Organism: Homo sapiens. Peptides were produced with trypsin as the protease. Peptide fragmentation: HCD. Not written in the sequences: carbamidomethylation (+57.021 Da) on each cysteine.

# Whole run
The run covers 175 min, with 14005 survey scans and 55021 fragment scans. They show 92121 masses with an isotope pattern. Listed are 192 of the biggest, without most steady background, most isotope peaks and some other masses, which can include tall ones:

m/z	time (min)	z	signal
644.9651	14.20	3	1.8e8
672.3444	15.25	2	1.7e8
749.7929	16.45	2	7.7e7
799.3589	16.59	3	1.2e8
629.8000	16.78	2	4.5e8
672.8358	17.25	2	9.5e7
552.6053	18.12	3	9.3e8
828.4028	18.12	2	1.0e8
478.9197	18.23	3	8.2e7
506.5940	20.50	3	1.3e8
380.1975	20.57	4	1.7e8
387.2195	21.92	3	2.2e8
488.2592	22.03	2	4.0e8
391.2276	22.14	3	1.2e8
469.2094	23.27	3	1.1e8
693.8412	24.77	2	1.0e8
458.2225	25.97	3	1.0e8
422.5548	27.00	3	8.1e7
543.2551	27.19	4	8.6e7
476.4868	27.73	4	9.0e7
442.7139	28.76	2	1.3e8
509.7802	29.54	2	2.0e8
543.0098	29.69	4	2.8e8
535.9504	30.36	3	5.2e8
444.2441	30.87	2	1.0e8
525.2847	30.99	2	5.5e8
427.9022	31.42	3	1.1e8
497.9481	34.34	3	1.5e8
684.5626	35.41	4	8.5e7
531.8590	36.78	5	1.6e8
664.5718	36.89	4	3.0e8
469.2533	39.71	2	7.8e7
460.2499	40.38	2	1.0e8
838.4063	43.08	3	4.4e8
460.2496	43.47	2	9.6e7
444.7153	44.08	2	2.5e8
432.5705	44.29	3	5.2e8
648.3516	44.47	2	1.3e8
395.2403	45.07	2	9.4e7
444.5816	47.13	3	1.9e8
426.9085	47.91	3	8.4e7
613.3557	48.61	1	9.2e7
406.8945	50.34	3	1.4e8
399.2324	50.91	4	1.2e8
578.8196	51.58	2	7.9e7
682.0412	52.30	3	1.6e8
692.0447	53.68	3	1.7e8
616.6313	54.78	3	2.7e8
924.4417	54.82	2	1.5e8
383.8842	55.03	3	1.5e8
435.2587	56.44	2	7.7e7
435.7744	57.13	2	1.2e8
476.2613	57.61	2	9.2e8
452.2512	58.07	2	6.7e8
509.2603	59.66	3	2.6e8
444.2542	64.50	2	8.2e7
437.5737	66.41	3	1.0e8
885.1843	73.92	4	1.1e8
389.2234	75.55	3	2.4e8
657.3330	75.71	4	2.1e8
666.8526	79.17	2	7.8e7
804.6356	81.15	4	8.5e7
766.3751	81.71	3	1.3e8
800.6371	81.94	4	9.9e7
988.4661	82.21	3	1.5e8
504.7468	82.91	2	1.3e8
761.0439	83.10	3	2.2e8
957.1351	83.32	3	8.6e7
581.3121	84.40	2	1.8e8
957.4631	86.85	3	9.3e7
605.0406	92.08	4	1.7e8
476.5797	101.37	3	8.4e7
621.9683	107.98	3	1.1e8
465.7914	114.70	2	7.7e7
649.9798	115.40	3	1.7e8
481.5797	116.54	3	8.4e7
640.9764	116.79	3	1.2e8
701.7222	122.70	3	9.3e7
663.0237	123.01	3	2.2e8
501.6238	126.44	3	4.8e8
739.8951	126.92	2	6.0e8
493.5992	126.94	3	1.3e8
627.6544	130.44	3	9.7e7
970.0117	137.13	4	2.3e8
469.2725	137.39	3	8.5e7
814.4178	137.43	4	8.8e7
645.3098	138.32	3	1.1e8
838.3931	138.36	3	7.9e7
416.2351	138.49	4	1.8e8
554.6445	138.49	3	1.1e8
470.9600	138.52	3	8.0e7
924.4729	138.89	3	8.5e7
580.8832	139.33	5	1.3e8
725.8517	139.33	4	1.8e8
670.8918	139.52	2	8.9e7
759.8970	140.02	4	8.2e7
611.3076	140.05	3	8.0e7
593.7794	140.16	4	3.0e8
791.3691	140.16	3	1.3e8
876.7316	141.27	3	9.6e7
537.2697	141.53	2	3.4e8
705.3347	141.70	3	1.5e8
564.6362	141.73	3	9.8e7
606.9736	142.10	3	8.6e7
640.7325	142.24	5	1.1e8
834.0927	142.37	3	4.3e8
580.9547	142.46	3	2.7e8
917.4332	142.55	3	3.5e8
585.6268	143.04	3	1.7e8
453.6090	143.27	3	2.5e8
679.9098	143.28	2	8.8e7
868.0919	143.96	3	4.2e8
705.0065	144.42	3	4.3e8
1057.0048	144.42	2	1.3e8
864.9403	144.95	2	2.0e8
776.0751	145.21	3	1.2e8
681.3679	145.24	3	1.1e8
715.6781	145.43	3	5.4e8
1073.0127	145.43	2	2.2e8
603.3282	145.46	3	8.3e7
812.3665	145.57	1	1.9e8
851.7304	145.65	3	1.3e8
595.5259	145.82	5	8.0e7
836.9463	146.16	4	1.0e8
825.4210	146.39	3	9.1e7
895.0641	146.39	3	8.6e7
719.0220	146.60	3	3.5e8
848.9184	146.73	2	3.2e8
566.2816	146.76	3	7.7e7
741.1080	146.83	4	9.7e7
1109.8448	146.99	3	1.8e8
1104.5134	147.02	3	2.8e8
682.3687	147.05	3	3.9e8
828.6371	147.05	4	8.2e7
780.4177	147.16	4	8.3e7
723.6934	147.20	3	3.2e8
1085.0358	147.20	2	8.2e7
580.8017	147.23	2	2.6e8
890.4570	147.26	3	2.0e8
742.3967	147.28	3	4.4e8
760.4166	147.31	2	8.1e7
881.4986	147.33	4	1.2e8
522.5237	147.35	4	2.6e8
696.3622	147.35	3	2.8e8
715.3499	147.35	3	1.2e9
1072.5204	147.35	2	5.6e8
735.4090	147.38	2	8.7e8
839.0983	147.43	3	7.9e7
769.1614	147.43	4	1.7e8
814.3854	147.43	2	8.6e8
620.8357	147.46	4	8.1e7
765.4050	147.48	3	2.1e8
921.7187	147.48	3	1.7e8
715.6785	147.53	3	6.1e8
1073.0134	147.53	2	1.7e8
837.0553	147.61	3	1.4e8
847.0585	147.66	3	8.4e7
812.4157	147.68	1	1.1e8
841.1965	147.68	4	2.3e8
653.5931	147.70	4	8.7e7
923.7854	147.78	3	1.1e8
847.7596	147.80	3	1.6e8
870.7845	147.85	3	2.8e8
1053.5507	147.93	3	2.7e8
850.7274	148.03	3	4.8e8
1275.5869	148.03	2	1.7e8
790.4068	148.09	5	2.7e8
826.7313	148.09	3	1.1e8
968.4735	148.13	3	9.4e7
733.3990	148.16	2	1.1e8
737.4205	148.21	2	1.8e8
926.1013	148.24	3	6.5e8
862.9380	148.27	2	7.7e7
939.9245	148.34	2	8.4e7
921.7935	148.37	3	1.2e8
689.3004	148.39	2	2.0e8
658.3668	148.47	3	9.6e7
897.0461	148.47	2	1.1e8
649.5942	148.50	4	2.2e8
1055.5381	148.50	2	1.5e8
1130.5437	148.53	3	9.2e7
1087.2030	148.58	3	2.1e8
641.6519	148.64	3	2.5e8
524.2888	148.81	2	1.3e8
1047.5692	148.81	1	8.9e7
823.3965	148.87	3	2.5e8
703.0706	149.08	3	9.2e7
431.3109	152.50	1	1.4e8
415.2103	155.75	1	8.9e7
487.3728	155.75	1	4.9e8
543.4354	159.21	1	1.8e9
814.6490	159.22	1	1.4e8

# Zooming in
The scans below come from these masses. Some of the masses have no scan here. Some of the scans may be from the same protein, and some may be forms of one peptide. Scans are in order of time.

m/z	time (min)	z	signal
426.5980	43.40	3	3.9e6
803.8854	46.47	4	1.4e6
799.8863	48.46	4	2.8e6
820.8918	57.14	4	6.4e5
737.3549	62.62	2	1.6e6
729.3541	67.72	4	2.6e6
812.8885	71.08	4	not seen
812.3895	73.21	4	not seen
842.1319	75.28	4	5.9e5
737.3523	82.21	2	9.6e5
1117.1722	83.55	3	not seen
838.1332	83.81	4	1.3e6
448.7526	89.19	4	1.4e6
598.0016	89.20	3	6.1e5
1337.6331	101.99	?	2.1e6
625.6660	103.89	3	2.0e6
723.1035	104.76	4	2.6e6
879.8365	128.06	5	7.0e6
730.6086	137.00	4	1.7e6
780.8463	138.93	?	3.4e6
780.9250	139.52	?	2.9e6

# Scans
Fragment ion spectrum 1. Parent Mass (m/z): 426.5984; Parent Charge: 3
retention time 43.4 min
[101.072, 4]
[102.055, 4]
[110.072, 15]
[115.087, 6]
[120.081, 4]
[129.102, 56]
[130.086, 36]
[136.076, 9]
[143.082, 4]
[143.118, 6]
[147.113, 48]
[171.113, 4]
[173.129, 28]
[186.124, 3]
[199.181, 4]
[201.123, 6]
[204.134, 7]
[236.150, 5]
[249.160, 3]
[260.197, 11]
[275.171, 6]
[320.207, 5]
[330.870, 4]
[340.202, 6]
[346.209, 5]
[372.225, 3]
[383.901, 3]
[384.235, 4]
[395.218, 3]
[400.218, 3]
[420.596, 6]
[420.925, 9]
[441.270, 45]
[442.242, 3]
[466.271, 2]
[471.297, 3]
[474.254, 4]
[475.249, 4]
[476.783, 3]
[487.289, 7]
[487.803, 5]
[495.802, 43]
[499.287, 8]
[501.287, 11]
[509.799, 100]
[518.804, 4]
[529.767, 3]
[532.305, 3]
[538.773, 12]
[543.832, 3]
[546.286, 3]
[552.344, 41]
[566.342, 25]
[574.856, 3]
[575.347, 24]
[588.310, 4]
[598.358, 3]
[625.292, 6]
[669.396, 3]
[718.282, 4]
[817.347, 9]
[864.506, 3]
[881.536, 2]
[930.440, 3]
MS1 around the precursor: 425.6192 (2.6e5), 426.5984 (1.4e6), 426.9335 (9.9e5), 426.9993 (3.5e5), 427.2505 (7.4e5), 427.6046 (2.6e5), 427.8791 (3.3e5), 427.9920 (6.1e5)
Sequence: RINVRIEHIK
ID confidence: confident, 99%
Competing matches: -
Ions assigned:
102.06 imm. E
110.07 imm. H
129.10 y_1-H2O
130.09 y_1-NH3
147.11 y_1
260.20 y_2
320.21 b_5++
384.24 b_3
420.60 precursor-H2O+++
420.93 precursor-NH3+++
441.27 b_7++
495.80 y_8-H2O++
501.29 b_8-NH3++
509.80 b_8++
552.34 y_9-H2O++
566.34 b_9++
864.51 b_7-NH3
881.54 b_7

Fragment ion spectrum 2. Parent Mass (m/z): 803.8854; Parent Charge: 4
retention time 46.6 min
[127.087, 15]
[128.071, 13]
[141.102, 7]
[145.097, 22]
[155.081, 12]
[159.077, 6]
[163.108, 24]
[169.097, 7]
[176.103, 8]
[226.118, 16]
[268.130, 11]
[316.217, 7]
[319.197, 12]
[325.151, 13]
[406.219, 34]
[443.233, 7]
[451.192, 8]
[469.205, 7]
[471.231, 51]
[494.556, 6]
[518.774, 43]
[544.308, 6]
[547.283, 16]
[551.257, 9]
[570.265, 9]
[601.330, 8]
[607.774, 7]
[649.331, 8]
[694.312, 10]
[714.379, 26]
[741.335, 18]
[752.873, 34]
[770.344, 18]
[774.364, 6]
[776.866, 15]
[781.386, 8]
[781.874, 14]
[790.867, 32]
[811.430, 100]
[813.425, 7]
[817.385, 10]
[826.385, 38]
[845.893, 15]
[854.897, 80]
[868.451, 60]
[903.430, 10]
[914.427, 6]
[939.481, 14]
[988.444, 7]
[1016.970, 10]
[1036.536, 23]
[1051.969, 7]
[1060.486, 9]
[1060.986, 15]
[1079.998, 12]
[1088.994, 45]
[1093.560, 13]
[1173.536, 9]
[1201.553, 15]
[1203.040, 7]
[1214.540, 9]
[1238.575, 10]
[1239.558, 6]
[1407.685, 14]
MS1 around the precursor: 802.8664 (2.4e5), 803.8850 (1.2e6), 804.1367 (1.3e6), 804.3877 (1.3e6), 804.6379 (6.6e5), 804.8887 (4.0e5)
Sequence: not identified

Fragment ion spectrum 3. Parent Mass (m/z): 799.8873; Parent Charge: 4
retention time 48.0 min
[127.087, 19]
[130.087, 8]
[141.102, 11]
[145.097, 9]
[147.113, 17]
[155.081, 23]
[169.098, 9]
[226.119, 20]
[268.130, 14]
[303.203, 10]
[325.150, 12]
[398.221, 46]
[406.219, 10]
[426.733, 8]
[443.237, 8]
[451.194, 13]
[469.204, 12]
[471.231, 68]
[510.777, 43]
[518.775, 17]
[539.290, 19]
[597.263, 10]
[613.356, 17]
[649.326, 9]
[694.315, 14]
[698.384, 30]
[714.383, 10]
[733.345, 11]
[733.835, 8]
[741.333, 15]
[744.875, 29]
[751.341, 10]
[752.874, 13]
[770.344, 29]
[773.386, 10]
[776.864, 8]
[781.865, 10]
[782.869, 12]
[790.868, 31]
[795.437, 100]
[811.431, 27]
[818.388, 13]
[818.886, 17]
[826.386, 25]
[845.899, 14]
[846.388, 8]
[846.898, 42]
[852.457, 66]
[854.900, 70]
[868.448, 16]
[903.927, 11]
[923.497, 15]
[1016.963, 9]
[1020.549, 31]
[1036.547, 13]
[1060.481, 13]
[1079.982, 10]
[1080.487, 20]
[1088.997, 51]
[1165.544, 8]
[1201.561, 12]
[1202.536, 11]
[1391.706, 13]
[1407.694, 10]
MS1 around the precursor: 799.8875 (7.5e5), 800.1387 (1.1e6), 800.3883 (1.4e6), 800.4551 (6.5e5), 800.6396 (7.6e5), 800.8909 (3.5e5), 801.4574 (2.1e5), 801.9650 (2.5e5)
Sequence: GERGAP[+15.9949]GEKGEGGP[+15.9949]P[+15.9949]GVAGPP[+15.9949]GGSGPAGPP[+15.9949]GPQGVK
ID confidence: doubtful, 35%
Competing matches: -
Ions assigned:
127.09 int. GP-CO
130.09 y_1-NH3
141.10 int. PA-CO
147.11 y_1
155.08 int. GP
169.10 int. PA
226.12 int. PQ
268.13 int. GPP[+15.9949]
303.20 y_3
325.15 int. GPP[+15.9949]G
398.22 y_8++
426.73 y_9++
443.24 a_5
469.20 int. PP[+15.9949]GGSG
471.23 b_5
510.78 y_11++
539.29 y_12++
698.38 y_7
741.33 b_16++
744.88 y_17++
770.34 b_8
773.39 y_18++
781.87 b_17-H2O++
790.87 b_17++
795.44 y_8
826.39 b_18++
845.90 b_19-H2O++
846.39 b_19-NH3++
852.46 y_9
854.90 b_19++
923.50 y_10
1016.96 b_23++
1020.55 y_11
1060.48 b_24++
1079.98 b_25-H2O++
1080.49 b_25-NH3++
1089.00 b_25++
1201.56 b_28++

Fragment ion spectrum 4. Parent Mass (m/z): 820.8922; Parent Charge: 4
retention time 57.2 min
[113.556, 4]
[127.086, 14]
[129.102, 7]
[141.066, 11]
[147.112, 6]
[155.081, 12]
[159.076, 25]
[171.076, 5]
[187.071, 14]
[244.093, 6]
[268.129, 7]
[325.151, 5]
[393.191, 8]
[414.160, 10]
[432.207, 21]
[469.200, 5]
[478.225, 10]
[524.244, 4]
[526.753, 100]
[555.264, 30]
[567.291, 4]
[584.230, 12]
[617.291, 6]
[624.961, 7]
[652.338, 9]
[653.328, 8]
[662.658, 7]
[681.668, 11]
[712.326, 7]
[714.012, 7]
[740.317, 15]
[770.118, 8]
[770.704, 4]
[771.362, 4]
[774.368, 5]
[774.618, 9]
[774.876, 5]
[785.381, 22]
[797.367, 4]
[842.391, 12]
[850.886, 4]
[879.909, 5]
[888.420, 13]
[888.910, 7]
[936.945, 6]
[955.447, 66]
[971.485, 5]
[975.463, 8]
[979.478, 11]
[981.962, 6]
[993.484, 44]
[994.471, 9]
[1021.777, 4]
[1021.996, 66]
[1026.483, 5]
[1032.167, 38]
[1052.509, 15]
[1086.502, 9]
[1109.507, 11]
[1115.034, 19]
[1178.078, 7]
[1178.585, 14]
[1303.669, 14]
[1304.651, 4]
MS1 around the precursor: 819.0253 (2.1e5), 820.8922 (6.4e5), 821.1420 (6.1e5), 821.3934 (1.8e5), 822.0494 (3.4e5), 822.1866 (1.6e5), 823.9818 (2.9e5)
Sequence: GEP[+15.9949]GGP[+15.9949]GADGVP[+15.9949]GKDGPRGPTGPIGPP[+15.9949]GPAGQP[+15.9949]GDK
ID confidence: doubtful, 35%
Competing matches: -
Ions assigned:
127.09 int. GP-CO
129.10 y_1-H2O
147.11 y_1
155.08 int. GP
159.08 a_2
171.08 int. P[+15.9949]G
187.07 b_2
244.09 int. GAD
268.13 int. GPP[+15.9949]
325.15 int. GPP[+15.9949]G
393.19 y_8++
414.16 b_5
432.21 y_4
469.20 int. P[+15.9949]GGP[+15.9949]GA
478.23 y_10++
524.24 int. P[+15.9949]GPAGQ
526.75 y_11++
555.26 y_12++
584.23 b_7
617.29 y_6
774.37 y_34++++
774.62 y_34++++ M+1
785.38 y_8
842.39 y_9
955.45 y_10
971.49 y_21++
975.46 y_32+++
994.47 y_33+++
1032.17 y_34+++
1052.51 y_11
1086.50 b_24++
1109.51 y_12
1115.03 b_25++
1178.08 y_25++
1178.59 y_25++ M+1
1304.65 y_28-H2O++

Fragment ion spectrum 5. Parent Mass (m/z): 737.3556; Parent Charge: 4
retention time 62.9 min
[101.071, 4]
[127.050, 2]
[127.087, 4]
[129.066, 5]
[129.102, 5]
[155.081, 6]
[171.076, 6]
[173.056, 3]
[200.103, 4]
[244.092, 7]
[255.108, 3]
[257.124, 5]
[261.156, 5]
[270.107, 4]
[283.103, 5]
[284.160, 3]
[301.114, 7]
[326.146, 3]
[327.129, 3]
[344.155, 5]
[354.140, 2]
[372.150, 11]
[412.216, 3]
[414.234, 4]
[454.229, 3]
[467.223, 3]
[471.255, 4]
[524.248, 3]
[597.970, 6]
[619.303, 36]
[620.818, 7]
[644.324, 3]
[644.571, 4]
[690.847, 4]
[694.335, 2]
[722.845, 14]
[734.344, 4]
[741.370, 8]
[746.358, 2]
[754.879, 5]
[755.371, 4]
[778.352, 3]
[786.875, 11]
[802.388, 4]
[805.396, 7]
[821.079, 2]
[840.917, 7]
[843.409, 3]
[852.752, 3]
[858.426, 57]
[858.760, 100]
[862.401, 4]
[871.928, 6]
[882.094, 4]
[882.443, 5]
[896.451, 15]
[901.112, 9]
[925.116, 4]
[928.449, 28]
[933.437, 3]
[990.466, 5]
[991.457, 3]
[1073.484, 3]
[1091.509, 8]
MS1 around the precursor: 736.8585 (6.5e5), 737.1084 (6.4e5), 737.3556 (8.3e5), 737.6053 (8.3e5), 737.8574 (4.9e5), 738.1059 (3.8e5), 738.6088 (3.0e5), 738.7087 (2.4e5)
Sequence: GAAGPP[+15.9949]GPP[+15.9949]GAAGTP[+15.9949]GLQGM[+15.9949]P[+15.9949]GERGGLGSP[+15.9949]GPK
ID confidence: tentative, 60%
Competing matches: -
Ions assigned:
101.07 a_2
129.07 b_2
129.10 y_1-H2O
200.10 b_3
257.12 b_4
284.16 y_3-NH3
412.22 int. P[+15.9949]GLQ
414.23 y_4
467.22 b_6
471.26 y_10++
524.25 b_7
619.30 y_19+++
620.82 y_13++
690.85 y_15-CH4SO++
694.34 y_14++
722.85 y_15++
734.34 b_9
754.88 y_16-CH4SO++
778.35 y_16-NH3++
786.88 y_16++
843.41 y_17++
862.40 b_11
871.93 y_18++
896.45 y_19-CH4SO++
928.45 y_19++
933.44 b_12
990.47 b_13
1091.51 b_14

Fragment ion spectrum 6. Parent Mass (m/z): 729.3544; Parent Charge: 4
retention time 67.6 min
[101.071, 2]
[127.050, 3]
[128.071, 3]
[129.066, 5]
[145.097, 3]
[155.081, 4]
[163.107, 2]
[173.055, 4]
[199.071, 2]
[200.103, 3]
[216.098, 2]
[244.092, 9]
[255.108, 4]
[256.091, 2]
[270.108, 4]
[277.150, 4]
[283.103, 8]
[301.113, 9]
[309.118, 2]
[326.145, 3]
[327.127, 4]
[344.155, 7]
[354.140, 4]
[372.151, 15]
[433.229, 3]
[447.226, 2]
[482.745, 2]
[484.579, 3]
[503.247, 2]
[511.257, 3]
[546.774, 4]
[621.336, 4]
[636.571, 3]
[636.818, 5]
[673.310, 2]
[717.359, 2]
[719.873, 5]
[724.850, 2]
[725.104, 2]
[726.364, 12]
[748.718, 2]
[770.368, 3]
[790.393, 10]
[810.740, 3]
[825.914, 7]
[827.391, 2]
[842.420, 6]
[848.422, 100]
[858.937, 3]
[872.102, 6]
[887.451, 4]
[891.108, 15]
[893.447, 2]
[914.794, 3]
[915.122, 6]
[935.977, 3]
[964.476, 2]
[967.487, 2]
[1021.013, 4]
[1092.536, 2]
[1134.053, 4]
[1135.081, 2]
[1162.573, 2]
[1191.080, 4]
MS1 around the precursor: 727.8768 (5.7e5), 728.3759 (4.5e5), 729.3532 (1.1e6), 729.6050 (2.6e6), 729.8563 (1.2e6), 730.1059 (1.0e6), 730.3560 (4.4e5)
Sequence: unassigned

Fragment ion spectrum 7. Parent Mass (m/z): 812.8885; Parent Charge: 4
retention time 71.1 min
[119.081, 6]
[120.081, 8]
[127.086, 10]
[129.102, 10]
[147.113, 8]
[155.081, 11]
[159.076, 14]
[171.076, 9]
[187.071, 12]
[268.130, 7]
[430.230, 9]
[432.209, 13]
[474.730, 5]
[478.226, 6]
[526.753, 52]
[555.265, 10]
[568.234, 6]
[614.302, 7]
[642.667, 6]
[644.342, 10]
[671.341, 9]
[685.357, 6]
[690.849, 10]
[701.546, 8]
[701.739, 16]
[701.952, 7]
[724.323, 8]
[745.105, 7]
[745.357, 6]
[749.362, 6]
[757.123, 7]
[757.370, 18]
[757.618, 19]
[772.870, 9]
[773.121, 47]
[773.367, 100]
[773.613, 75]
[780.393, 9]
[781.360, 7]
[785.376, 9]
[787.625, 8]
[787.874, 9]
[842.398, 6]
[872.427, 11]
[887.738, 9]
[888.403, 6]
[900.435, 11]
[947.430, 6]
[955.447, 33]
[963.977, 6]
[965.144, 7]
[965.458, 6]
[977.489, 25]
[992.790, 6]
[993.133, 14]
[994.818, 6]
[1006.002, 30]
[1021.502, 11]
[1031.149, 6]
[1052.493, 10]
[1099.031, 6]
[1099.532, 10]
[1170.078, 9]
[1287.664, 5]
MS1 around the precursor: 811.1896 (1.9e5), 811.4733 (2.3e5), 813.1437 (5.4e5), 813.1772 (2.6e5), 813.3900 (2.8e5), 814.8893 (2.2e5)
Sequence: GEPGGP[+15.9949]GADGVPGKDGPRGPTGPIGPP[+15.9949]GPAGQP[+15.9949]GDK
ID confidence: doubtful, 20%
Competing matches: GEP[+15.9949]GGPGADGVPGKDGPRGPTGPIGPP[+15.9949]GPAGQP[+15.9949]GDK, doubtful, 15%
Positional isomers that this scan does not fully resolve.
Ions assigned (first sequence):
129.10 y_1-H2O
147.11 y_1
159.08 a_2
187.07 b_2
268.13 int. GPP[+15.9949]
432.21 y_4
478.23 y_10++
526.75 y_11++
555.27 y_12++
568.23 b_7
780.39 y_25+++
785.38 y_8
842.40 y_9
955.45 y_10
965.46 b_22++
1021.50 y_34+++
1052.49 y_11
1099.03 b_25++
1099.53 b_25++ M+1
1170.08 y_25++

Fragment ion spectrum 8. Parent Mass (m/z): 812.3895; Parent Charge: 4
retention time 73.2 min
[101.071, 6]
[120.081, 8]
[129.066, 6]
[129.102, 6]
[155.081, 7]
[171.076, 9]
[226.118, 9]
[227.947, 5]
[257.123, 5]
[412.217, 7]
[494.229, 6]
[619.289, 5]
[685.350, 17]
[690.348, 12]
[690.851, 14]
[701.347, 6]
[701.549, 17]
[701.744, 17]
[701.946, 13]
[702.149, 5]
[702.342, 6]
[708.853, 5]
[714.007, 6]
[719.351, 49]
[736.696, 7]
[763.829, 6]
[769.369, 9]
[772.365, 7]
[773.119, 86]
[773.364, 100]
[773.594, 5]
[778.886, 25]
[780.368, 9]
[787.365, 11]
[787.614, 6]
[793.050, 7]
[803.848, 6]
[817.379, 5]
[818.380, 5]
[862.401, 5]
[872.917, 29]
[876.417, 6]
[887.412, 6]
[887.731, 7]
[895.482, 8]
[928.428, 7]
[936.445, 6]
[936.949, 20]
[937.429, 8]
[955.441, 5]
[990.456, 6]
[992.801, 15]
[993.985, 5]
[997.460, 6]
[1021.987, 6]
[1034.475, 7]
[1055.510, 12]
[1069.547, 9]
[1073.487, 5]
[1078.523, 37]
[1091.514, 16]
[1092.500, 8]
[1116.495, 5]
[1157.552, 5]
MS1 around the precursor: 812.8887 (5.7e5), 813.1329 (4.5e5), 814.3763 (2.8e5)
Sequence: GAAGPP[+15.9949]GPP[+15.9949]GAAGTP[+15.9949]GLQGMP[+15.9949]GERGGLGSP[+15.9949]GP[+15.9949]KGDK
ID confidence: doubtful, 30%
Competing matches: -
Ions assigned:
101.07 a_2
129.07 b_2
129.10 y_1-H2O
155.08 int. GP
171.08 int. P[+15.9949]G
226.12 int. AGP
257.12 b_4
412.22 int. P[+15.9949]GLQ
685.35 y_14-NH3++
719.35 y_22+++
773.36 b_10-H2O
778.89 y_16++
862.40 b_11
872.92 y_18++
928.43 y_19-NH3++
936.95 y_19++
990.46 b_13
1021.99 y_21++
1073.49 b_24++
1078.52 y_22++
1091.51 b_14
1157.55 y_24++

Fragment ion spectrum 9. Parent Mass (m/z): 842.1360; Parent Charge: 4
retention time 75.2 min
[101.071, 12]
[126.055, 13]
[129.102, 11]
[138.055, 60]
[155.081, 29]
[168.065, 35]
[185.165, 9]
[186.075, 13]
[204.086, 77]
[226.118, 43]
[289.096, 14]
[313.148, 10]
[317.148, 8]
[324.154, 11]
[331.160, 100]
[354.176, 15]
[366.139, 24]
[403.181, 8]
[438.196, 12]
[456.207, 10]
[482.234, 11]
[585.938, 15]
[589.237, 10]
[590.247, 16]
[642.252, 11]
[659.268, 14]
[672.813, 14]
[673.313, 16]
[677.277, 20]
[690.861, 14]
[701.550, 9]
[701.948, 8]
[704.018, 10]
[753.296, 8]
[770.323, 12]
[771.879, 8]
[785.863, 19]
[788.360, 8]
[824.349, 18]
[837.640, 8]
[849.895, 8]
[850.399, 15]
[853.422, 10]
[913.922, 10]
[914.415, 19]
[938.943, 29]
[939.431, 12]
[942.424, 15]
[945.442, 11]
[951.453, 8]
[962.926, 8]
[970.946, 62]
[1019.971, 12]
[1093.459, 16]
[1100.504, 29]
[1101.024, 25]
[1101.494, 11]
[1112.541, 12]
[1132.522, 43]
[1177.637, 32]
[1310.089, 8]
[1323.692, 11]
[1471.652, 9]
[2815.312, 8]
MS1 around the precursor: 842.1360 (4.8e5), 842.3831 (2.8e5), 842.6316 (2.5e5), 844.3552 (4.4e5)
Sequence: RM[+15.9949]DEQRVDLAGGPEQGAGGPPEPQQQCQPGAS with an M+2 precursor
ID confidence: leaning, 80%
Competing matches: RMDEQRVDLAGGP[+15.9949]EQGAGGPPEPQQQCQPGAS with an M+2 precursor, doubtful, 5%
Positional isomers that this scan does not fully resolve.
Ions assigned (first sequence):
101.07 imm. Q
226.12 int. PGA
313.15 y_4-H2O
324.15 int. PPE
331.16 y_4
354.18 int. PQQ
482.23 int. PQQQ
585.94 b_16+++
672.81 b_12++
673.31 b_12++ M+1
770.32 int. PQQQCQ
785.86 b_14++
849.90 b_15++
850.40 b_15++ M+1
913.92 b_17++
914.42 b_7-NH3
942.42 b_18++
970.95 b_19++
1132.52 b_22++

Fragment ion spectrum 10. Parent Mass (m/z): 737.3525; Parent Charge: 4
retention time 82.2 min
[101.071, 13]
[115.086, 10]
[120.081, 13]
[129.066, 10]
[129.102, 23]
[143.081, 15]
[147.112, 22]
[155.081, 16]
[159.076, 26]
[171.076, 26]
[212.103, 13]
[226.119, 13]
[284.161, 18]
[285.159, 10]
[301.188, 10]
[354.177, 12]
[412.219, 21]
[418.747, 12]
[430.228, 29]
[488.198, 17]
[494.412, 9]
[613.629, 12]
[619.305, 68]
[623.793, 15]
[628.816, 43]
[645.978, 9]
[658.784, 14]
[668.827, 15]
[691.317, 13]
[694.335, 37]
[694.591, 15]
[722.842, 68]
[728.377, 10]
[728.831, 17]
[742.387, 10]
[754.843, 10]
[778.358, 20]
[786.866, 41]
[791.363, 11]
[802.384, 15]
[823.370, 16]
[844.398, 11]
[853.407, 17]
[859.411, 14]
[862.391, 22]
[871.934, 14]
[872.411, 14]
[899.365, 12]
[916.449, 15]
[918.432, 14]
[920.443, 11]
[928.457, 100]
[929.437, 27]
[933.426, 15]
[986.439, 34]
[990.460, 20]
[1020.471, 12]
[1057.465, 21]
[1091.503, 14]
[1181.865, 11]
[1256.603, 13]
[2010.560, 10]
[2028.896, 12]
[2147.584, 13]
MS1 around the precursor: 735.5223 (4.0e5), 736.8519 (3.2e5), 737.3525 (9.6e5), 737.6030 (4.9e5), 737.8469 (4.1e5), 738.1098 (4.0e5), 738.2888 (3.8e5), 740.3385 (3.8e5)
Sequence: GAAGPP[+15.9949]GPP[+15.9949]GAAGTP[+15.9949]GLQGMP[+15.9949]GERGGLGSP[+15.9949]GP[+15.9949]K
ID confidence: doubtful, 35%
Competing matches: -
Ions assigned:
101.07 a_2
115.09 int. AA-CO
129.07 b_2
129.10 y_1-H2O
143.08 int. AA
147.11 y_1
155.08 int. GP
159.08 int. GT
171.08 int. P[+15.9949]G
226.12 int. AGP
284.16 int. P[+15.9949]GL
354.18 b_5
412.22 y_4-H2O
430.23 y_4
619.31 y_19+++
628.82 y_13++
694.34 y_14++
722.84 y_15++
778.36 y_16-NH3++
786.87 y_16++
791.36 b_10
844.40 b_11-H2O
862.39 b_11
871.93 y_18++
916.45 y_30+++
928.46 y_19++
933.43 b_12
990.46 b_13
1091.50 b_14
1256.60 y_13

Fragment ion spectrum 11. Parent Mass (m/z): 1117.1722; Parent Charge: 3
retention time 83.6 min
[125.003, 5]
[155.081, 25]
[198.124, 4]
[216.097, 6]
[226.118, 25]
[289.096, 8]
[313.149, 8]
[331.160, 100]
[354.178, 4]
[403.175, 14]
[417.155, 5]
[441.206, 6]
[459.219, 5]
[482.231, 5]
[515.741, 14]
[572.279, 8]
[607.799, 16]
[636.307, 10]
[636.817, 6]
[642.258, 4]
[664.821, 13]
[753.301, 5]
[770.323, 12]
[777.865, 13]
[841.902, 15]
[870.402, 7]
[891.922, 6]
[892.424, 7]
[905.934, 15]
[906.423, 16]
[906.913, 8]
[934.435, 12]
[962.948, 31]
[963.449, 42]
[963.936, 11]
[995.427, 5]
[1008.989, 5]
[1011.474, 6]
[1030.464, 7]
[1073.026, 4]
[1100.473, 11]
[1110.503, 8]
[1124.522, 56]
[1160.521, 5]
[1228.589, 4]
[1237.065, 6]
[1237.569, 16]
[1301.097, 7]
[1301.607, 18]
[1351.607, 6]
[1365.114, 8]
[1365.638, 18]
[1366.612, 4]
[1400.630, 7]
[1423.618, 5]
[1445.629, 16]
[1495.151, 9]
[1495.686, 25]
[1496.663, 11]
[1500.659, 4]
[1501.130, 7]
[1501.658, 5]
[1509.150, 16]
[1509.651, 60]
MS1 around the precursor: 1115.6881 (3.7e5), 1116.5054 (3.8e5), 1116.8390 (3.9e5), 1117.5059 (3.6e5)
Sequence: RMDEQRVDLAGGPEQGAGGPPEPQ[+0.9840]QQCQPGAS with an M+1 precursor
ID confidence: tentative, 45%
Competing matches: RMDEQRVDLAGGPEQGAGGPPEPQQQCQPGAS with an M+2 precursor, doubtful, 20%; RMDEQRVDLAGGPEQGAGGPPEPQQQ[+0.9840]CQPGAS with an M+1 precursor, doubtful, 15%; RMDEQRVDLAGGPEQGAGGPPEPQQ[+0.9840]QCQPGAS with an M+1 precursor, doubtful, 15%
Deamidation and a 13C precursor both add about 1 Da.
Ions assigned (first sequence):
155.08 int. GP
198.12 int. QP-CO
216.10 y_3-H2O
226.12 int. QP
289.10 int. QC
313.15 y_4-H2O
331.16 y_4
354.18 int. QPGA
403.18 b_3
417.16 int. QQC
441.21 y_5-H2O
459.22 y_5
515.74 b_8++
572.28 b_9++
607.80 b_10++
636.31 b_11++
642.26 b_5-H2O
664.82 b_12++
777.87 b_14++
841.90 b_15++
870.40 b_16++
905.93 b_17++
934.44 b_18++
962.95 b_19++
963.45 b_19++ M+1
1011.47 b_20++
1030.46 b_8
1124.52 b_22++
1237.57 b_24++
1301.61 b_25++
1365.64 b_26++
1400.63 y_28-NH3++
1445.63 b_27++
1500.66 b_28-H2O++
1509.65 b_28++

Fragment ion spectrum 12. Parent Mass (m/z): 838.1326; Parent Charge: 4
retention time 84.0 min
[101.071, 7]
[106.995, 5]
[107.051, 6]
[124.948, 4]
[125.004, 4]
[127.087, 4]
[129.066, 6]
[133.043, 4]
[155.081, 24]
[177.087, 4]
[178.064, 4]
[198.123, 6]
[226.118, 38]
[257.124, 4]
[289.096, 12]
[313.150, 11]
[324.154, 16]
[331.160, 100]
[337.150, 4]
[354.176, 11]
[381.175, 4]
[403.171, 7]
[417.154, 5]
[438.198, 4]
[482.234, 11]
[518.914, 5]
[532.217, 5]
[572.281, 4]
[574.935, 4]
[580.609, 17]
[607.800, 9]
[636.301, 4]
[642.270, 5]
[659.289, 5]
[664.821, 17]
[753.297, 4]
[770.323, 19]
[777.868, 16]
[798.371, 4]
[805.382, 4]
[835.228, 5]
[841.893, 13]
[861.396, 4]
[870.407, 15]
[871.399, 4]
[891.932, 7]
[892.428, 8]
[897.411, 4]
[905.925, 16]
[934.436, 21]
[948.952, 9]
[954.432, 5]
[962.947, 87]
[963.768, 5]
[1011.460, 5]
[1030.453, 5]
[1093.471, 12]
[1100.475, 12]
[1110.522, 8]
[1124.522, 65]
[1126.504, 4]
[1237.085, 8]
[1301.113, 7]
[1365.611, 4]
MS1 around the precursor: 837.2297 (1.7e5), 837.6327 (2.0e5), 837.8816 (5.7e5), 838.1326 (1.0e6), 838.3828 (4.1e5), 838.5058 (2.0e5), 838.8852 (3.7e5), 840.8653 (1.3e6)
Sequence: RMDEQRVDLAGGPEQGAGGPPEPQQQCQPGAS with an M+2 precursor
ID confidence: confident, 98%
Competing matches: -
Ions assigned:
101.07 imm. Q
127.09 int. GP-CO
129.07 int. AG
133.04 imm. C(cam)
155.08 int. GP
177.09 y_2
198.12 int. PQ-CO
226.12 int. PQ
257.12 int. QQ
289.10 int. QC
313.15 y_4-H2O
324.15 int. PPE
331.16 y_4
354.18 int. PQQ
381.18 int. GPPE
403.17 b_3
417.15 int. QQC
482.23 int. PQQQ
518.91 b_14+++
532.22 b_4
572.28 b_9++
580.61 b_16+++
607.80 b_10++
642.27 b_5-H2O
664.82 b_12++
770.32 int. PQQQCQ
777.87 b_14++
798.37 b_6-H2O
841.89 b_15++
861.40 b_16-H2O++
870.41 b_16++
897.41 b_17-NH3++
905.93 b_17++
934.44 b_18++
954.43 b_19-NH3++
962.95 b_19++
963.77 b_27+++
1100.48 y_10
1124.52 b_22++
1237.09 b_24++
1301.11 b_25++

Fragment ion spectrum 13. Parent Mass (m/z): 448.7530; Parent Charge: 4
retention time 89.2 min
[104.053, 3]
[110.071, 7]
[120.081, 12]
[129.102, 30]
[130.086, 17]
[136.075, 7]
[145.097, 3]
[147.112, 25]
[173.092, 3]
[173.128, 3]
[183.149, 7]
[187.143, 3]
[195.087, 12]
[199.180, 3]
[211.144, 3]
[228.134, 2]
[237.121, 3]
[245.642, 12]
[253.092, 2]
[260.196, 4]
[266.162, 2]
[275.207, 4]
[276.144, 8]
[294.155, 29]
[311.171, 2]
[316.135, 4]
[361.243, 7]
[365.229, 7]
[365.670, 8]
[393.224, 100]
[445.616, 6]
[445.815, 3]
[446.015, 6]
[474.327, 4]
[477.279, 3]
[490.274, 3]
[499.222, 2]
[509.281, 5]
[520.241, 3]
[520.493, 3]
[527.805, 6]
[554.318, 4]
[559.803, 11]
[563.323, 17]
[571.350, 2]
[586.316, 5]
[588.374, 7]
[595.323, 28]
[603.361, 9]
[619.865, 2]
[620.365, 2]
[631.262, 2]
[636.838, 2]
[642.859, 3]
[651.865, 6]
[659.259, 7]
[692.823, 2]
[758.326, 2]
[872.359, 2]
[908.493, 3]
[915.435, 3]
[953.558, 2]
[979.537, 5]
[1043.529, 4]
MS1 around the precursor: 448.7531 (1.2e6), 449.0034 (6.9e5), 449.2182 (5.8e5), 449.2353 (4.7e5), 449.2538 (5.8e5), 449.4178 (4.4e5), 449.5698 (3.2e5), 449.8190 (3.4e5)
Sequence: HGVVPLATYM[+15.9949]RIYKK
ID confidence: confident, 99%
Competing matches: -
Ions assigned:
104.05 imm. M
110.07 imm. H
129.10 y_1-H2O
130.09 y_1-NH3
136.08 imm. Y
145.10 int. AT-CO
147.11 y_1
173.09 int. AT
183.15 int. PL-CO
195.09 b_2
211.14 int. PL
245.64 b_5++
266.16 a_3
275.21 y_2
276.14 b_3-H2O
294.16 b_3
365.23 a_4
393.22 b_4
477.28 y_7-CH4SO++
490.27 b_5
509.28 y_7++
527.81 y_8-CH4SO++
559.80 y_8++
563.32 y_9-CH4SO++
586.32 y_9-H2O++
595.32 y_9++
603.36 b_6
619.87 y_10-CH4SO++
620.37 y_10-CH4SO++ M+1
642.86 y_10-H2O++
651.87 y_10++
953.56 y_7-CH4SO

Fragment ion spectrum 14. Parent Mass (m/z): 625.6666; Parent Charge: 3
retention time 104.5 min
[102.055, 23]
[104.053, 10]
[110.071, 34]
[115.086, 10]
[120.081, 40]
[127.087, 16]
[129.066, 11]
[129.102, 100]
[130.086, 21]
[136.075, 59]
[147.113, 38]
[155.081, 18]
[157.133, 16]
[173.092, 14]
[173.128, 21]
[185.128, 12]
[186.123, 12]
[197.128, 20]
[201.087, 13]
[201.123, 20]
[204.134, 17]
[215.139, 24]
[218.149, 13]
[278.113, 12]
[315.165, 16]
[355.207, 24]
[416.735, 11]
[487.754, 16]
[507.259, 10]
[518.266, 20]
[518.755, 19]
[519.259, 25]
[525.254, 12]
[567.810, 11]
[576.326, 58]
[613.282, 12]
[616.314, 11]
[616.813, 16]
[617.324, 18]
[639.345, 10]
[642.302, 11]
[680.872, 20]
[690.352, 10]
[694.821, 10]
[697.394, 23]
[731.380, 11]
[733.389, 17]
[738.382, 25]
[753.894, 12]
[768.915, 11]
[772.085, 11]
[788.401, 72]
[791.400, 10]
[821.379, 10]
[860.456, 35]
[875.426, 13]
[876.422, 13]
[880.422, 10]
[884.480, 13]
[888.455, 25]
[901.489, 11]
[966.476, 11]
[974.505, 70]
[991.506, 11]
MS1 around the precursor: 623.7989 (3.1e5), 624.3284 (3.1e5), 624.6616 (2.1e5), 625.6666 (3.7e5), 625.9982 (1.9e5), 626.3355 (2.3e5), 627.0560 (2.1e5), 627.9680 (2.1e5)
Sequence: VGEARALYNIGNVYHAK
ID confidence: tentative, 50%
Competing matches: VGEARALYNLGNVYHAK, tentative, 50%
The I/L forms fit the peaks equally well.
Ions assigned (first sequence):
102.06 imm. E
110.07 imm. H
129.10 a_2
130.09 y_1-NH3
136.08 imm. Y
147.11 y_1
157.13 int. AL-CO
173.09 int. EA-CO
185.13 int. AL
201.09 int. EA
201.12 y_2-NH3
218.15 y_2
278.11 int. YN
355.21 y_3
487.75 b_9++
518.27 y_4
697.39 b_7
731.38 y_6
788.40 y_7
860.46 b_8
888.46 y_16++
901.49 y_8
974.51 b_9

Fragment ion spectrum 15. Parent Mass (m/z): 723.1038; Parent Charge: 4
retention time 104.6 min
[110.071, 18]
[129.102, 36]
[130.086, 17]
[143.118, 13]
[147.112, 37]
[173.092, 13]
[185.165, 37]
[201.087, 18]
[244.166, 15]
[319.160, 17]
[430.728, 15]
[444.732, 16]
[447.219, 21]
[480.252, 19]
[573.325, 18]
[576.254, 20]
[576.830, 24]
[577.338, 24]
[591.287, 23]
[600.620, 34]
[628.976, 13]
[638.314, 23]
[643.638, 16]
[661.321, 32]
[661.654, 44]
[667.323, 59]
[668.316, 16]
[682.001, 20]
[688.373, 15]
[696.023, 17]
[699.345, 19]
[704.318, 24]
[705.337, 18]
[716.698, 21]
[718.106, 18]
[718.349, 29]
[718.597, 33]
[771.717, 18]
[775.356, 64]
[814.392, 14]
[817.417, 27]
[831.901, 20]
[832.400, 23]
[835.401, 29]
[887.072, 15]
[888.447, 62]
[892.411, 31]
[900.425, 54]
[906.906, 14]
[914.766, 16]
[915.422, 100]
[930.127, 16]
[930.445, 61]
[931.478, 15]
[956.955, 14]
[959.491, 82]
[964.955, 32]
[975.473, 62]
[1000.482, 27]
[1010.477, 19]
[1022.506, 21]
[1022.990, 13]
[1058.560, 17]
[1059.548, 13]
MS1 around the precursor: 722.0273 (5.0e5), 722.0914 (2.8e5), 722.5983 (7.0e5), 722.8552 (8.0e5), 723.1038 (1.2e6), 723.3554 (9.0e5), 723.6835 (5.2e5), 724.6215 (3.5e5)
Sequence: VLGRFDEAAVCCQRHLSIAQEQGDK with an M+2 precursor
ID confidence: confident, 99%
Competing matches: -
Ions assigned:
110.07 imm. H
129.10 y_1-H2O
130.09 y_1-NH3
147.11 y_1
173.09 int. EA-CO
185.17 a_2
201.09 int. EA
319.16 y_3
444.73 b_8++
447.22 y_4
480.25 b_9++
576.25 y_5
600.62 b_15+++
638.31 b_16+++
643.64 y_16+++
667.32 b_17+++
688.37 b_6
704.32 y_6
718.11 precursor-H2O++++
718.35 precursor-NH3++++
718.60 precursor-NH3++++ M+1
775.36 y_7
814.39 b_21+++
817.42 b_7
831.90 b_14++
832.40 b_14++ M+1
835.40 y_14++
888.45 b_8
892.41 y_23+++
900.43 b_15++
906.91 y_15-NH3++
915.42 y_15++
956.96 b_16++
959.49 b_9
964.96 y_16++
975.47 y_9
1000.48 b_17++
1058.56 b_10

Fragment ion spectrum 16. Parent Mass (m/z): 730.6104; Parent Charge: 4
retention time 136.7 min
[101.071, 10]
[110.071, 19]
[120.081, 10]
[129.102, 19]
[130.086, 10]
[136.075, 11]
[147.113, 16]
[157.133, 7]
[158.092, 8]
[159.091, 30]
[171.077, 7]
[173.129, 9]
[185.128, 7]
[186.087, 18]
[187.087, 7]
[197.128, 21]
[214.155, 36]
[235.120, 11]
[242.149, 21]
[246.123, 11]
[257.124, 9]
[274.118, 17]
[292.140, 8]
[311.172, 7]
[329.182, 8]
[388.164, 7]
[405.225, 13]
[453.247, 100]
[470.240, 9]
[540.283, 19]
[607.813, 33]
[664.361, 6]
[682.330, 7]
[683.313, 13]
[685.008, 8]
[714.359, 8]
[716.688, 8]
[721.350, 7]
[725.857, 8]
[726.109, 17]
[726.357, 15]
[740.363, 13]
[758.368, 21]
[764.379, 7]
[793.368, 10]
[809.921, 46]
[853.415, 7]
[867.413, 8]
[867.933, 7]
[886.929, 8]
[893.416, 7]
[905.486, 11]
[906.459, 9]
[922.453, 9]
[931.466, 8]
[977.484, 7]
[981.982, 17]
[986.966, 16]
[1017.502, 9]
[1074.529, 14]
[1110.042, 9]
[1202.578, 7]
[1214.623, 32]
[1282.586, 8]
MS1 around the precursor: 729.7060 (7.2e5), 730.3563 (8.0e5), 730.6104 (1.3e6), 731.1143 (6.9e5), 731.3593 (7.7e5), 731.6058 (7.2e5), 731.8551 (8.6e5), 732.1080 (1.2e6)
Sequence: QLSWNAANATQDPGHLPPDVRETLCK with an M+1 precursor
ID confidence: confident, 99%
Competing matches: -
Ions assigned:
101.07 a_1
110.07 imm. H
129.10 y_1-H2O
130.09 y_1-NH3
147.11 y_1
158.09 int. NA-CO
159.09 imm. W
186.09 int. NA
214.16 a_2
242.15 b_2
246.12 int. SW-CO
257.12 int. NAA
274.12 int. SW
292.14 int. PGH
311.17 b_3-H2O
329.18 b_3
388.16 int. SWN
405.23 int. PGHL
453.25 y_7++
540.28 y_14+++
607.81 y_10++
664.36 y_11++
682.33 b_6-H2O
683.31 b_6-NH3
716.69 y_19+++
725.86 precursor-H2O++++
726.11 precursor-NH3++++
726.36 precursor-NH3++++ M+1
740.36 y_20+++
809.92 y_14++
867.41 b_8-H2O
905.49 y_7
922.45 y_16-H2O++
931.47 y_16++
981.98 y_17++
1017.50 y_18++
1074.53 y_19++
1110.04 y_20++
1202.58 y_22++
1214.62 y_10
1282.59 b_12-H2O

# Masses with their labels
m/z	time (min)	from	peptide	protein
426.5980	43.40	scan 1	RINVRIEHIK	RPL21
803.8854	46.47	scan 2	unknown	-
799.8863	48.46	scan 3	GERGAP[+15.9949]GEKGEGGP[+15.9949]P[+15.9949]GVAGPP[+15.9949]GGSGPAGPP[+15.9949]GPQGVK (only a guess)	COL3A1, if the peptide is right
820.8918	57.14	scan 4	GEP[+15.9949]GGP[+15.9949]GADGVP[+15.9949]GKDGPRGPTGPIGPP[+15.9949]GPAGQP[+15.9949]GDK (only a guess)	COL3A1, if the peptide is right
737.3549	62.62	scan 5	GAAGPP[+15.9949]GPP[+15.9949]GAAGTP[+15.9949]GLQGM[+15.9949]P[+15.9949]GERGGLGSP[+15.9949]GPK (uncertain)	COL3A1, if the peptide is right
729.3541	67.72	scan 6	unknown	-
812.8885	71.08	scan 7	GEPGGP[+15.9949]GADGVPGKDGPRGPTGPIGPP[+15.9949]GPAGQP[+15.9949]GDK (only a guess)	COL3A1, if the peptide is right
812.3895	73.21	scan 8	GAAGPP[+15.9949]GPP[+15.9949]GAAGTP[+15.9949]GLQGMP[+15.9949]GERGGLGSP[+15.9949]GP[+15.9949]KGDK (only a guess)	COL3A1, if the peptide is right
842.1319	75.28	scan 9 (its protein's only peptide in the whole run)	RM[+15.9949]DEQRVDLAGGPEQGAGGPPEPQQQCQPGAS with an M+2 precursor (site uncertain)	GPSM1 (rests on one peptide)
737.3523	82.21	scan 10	GAAGPP[+15.9949]GPP[+15.9949]GAAGTP[+15.9949]GLQGMP[+15.9949]GERGGLGSP[+15.9949]GP[+15.9949]K (only a guess)	COL3A1, if the peptide is right
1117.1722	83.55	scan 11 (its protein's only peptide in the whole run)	RMDEQRVDLAGGPEQGAGGPPEPQ[+0.9840]QQCQPGAS with an M+1 precursor (uncertain)	GPSM1 (rests on one peptide)
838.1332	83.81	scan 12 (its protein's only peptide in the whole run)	RMDEQRVDLAGGPEQGAGGPPEPQQQCQPGAS with an M+2 precursor	GPSM1 (rests on one peptide)
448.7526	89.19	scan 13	HGVVPLATYM[+15.9949]RIYKK	RPL21
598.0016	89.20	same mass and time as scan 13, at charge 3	HGVVPLATYM[+15.9949]RIYKK	RPL21
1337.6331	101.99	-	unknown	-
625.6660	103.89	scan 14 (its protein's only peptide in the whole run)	VGEARALYNIGNVYHAK (I or L uncertain)	GPSM1 (or a close relative) (rests on one peptide)
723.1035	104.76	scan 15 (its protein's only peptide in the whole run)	VLGRFDEAAVCCQRHLSIAQEQGDK with an M+2 precursor	GPSM1 (rests on one peptide)
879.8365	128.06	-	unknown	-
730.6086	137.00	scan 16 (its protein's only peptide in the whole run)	QLSWNAANATQDPGHLPPDVRETLCK with an M+1 precursor	GPSM1 (rests on one peptide)
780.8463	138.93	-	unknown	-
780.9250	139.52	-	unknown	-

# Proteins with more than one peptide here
- Scans 1 and 13: 2 peptides of Large ribosomal subunit protein eL21 (RPL21, P46778). These scans cover residues 22-36 and 88-97 of its 160 residues.
- Scans 9, 11, 12, 14, 15 and 16: 4 peptides of G-protein-signaling modulator 1 (GPSM1, Q86YR5). These scans cover residues 118-159, 162-187 and 644-675 of its 675 residues. 1 of the peptides could also come from a close relative.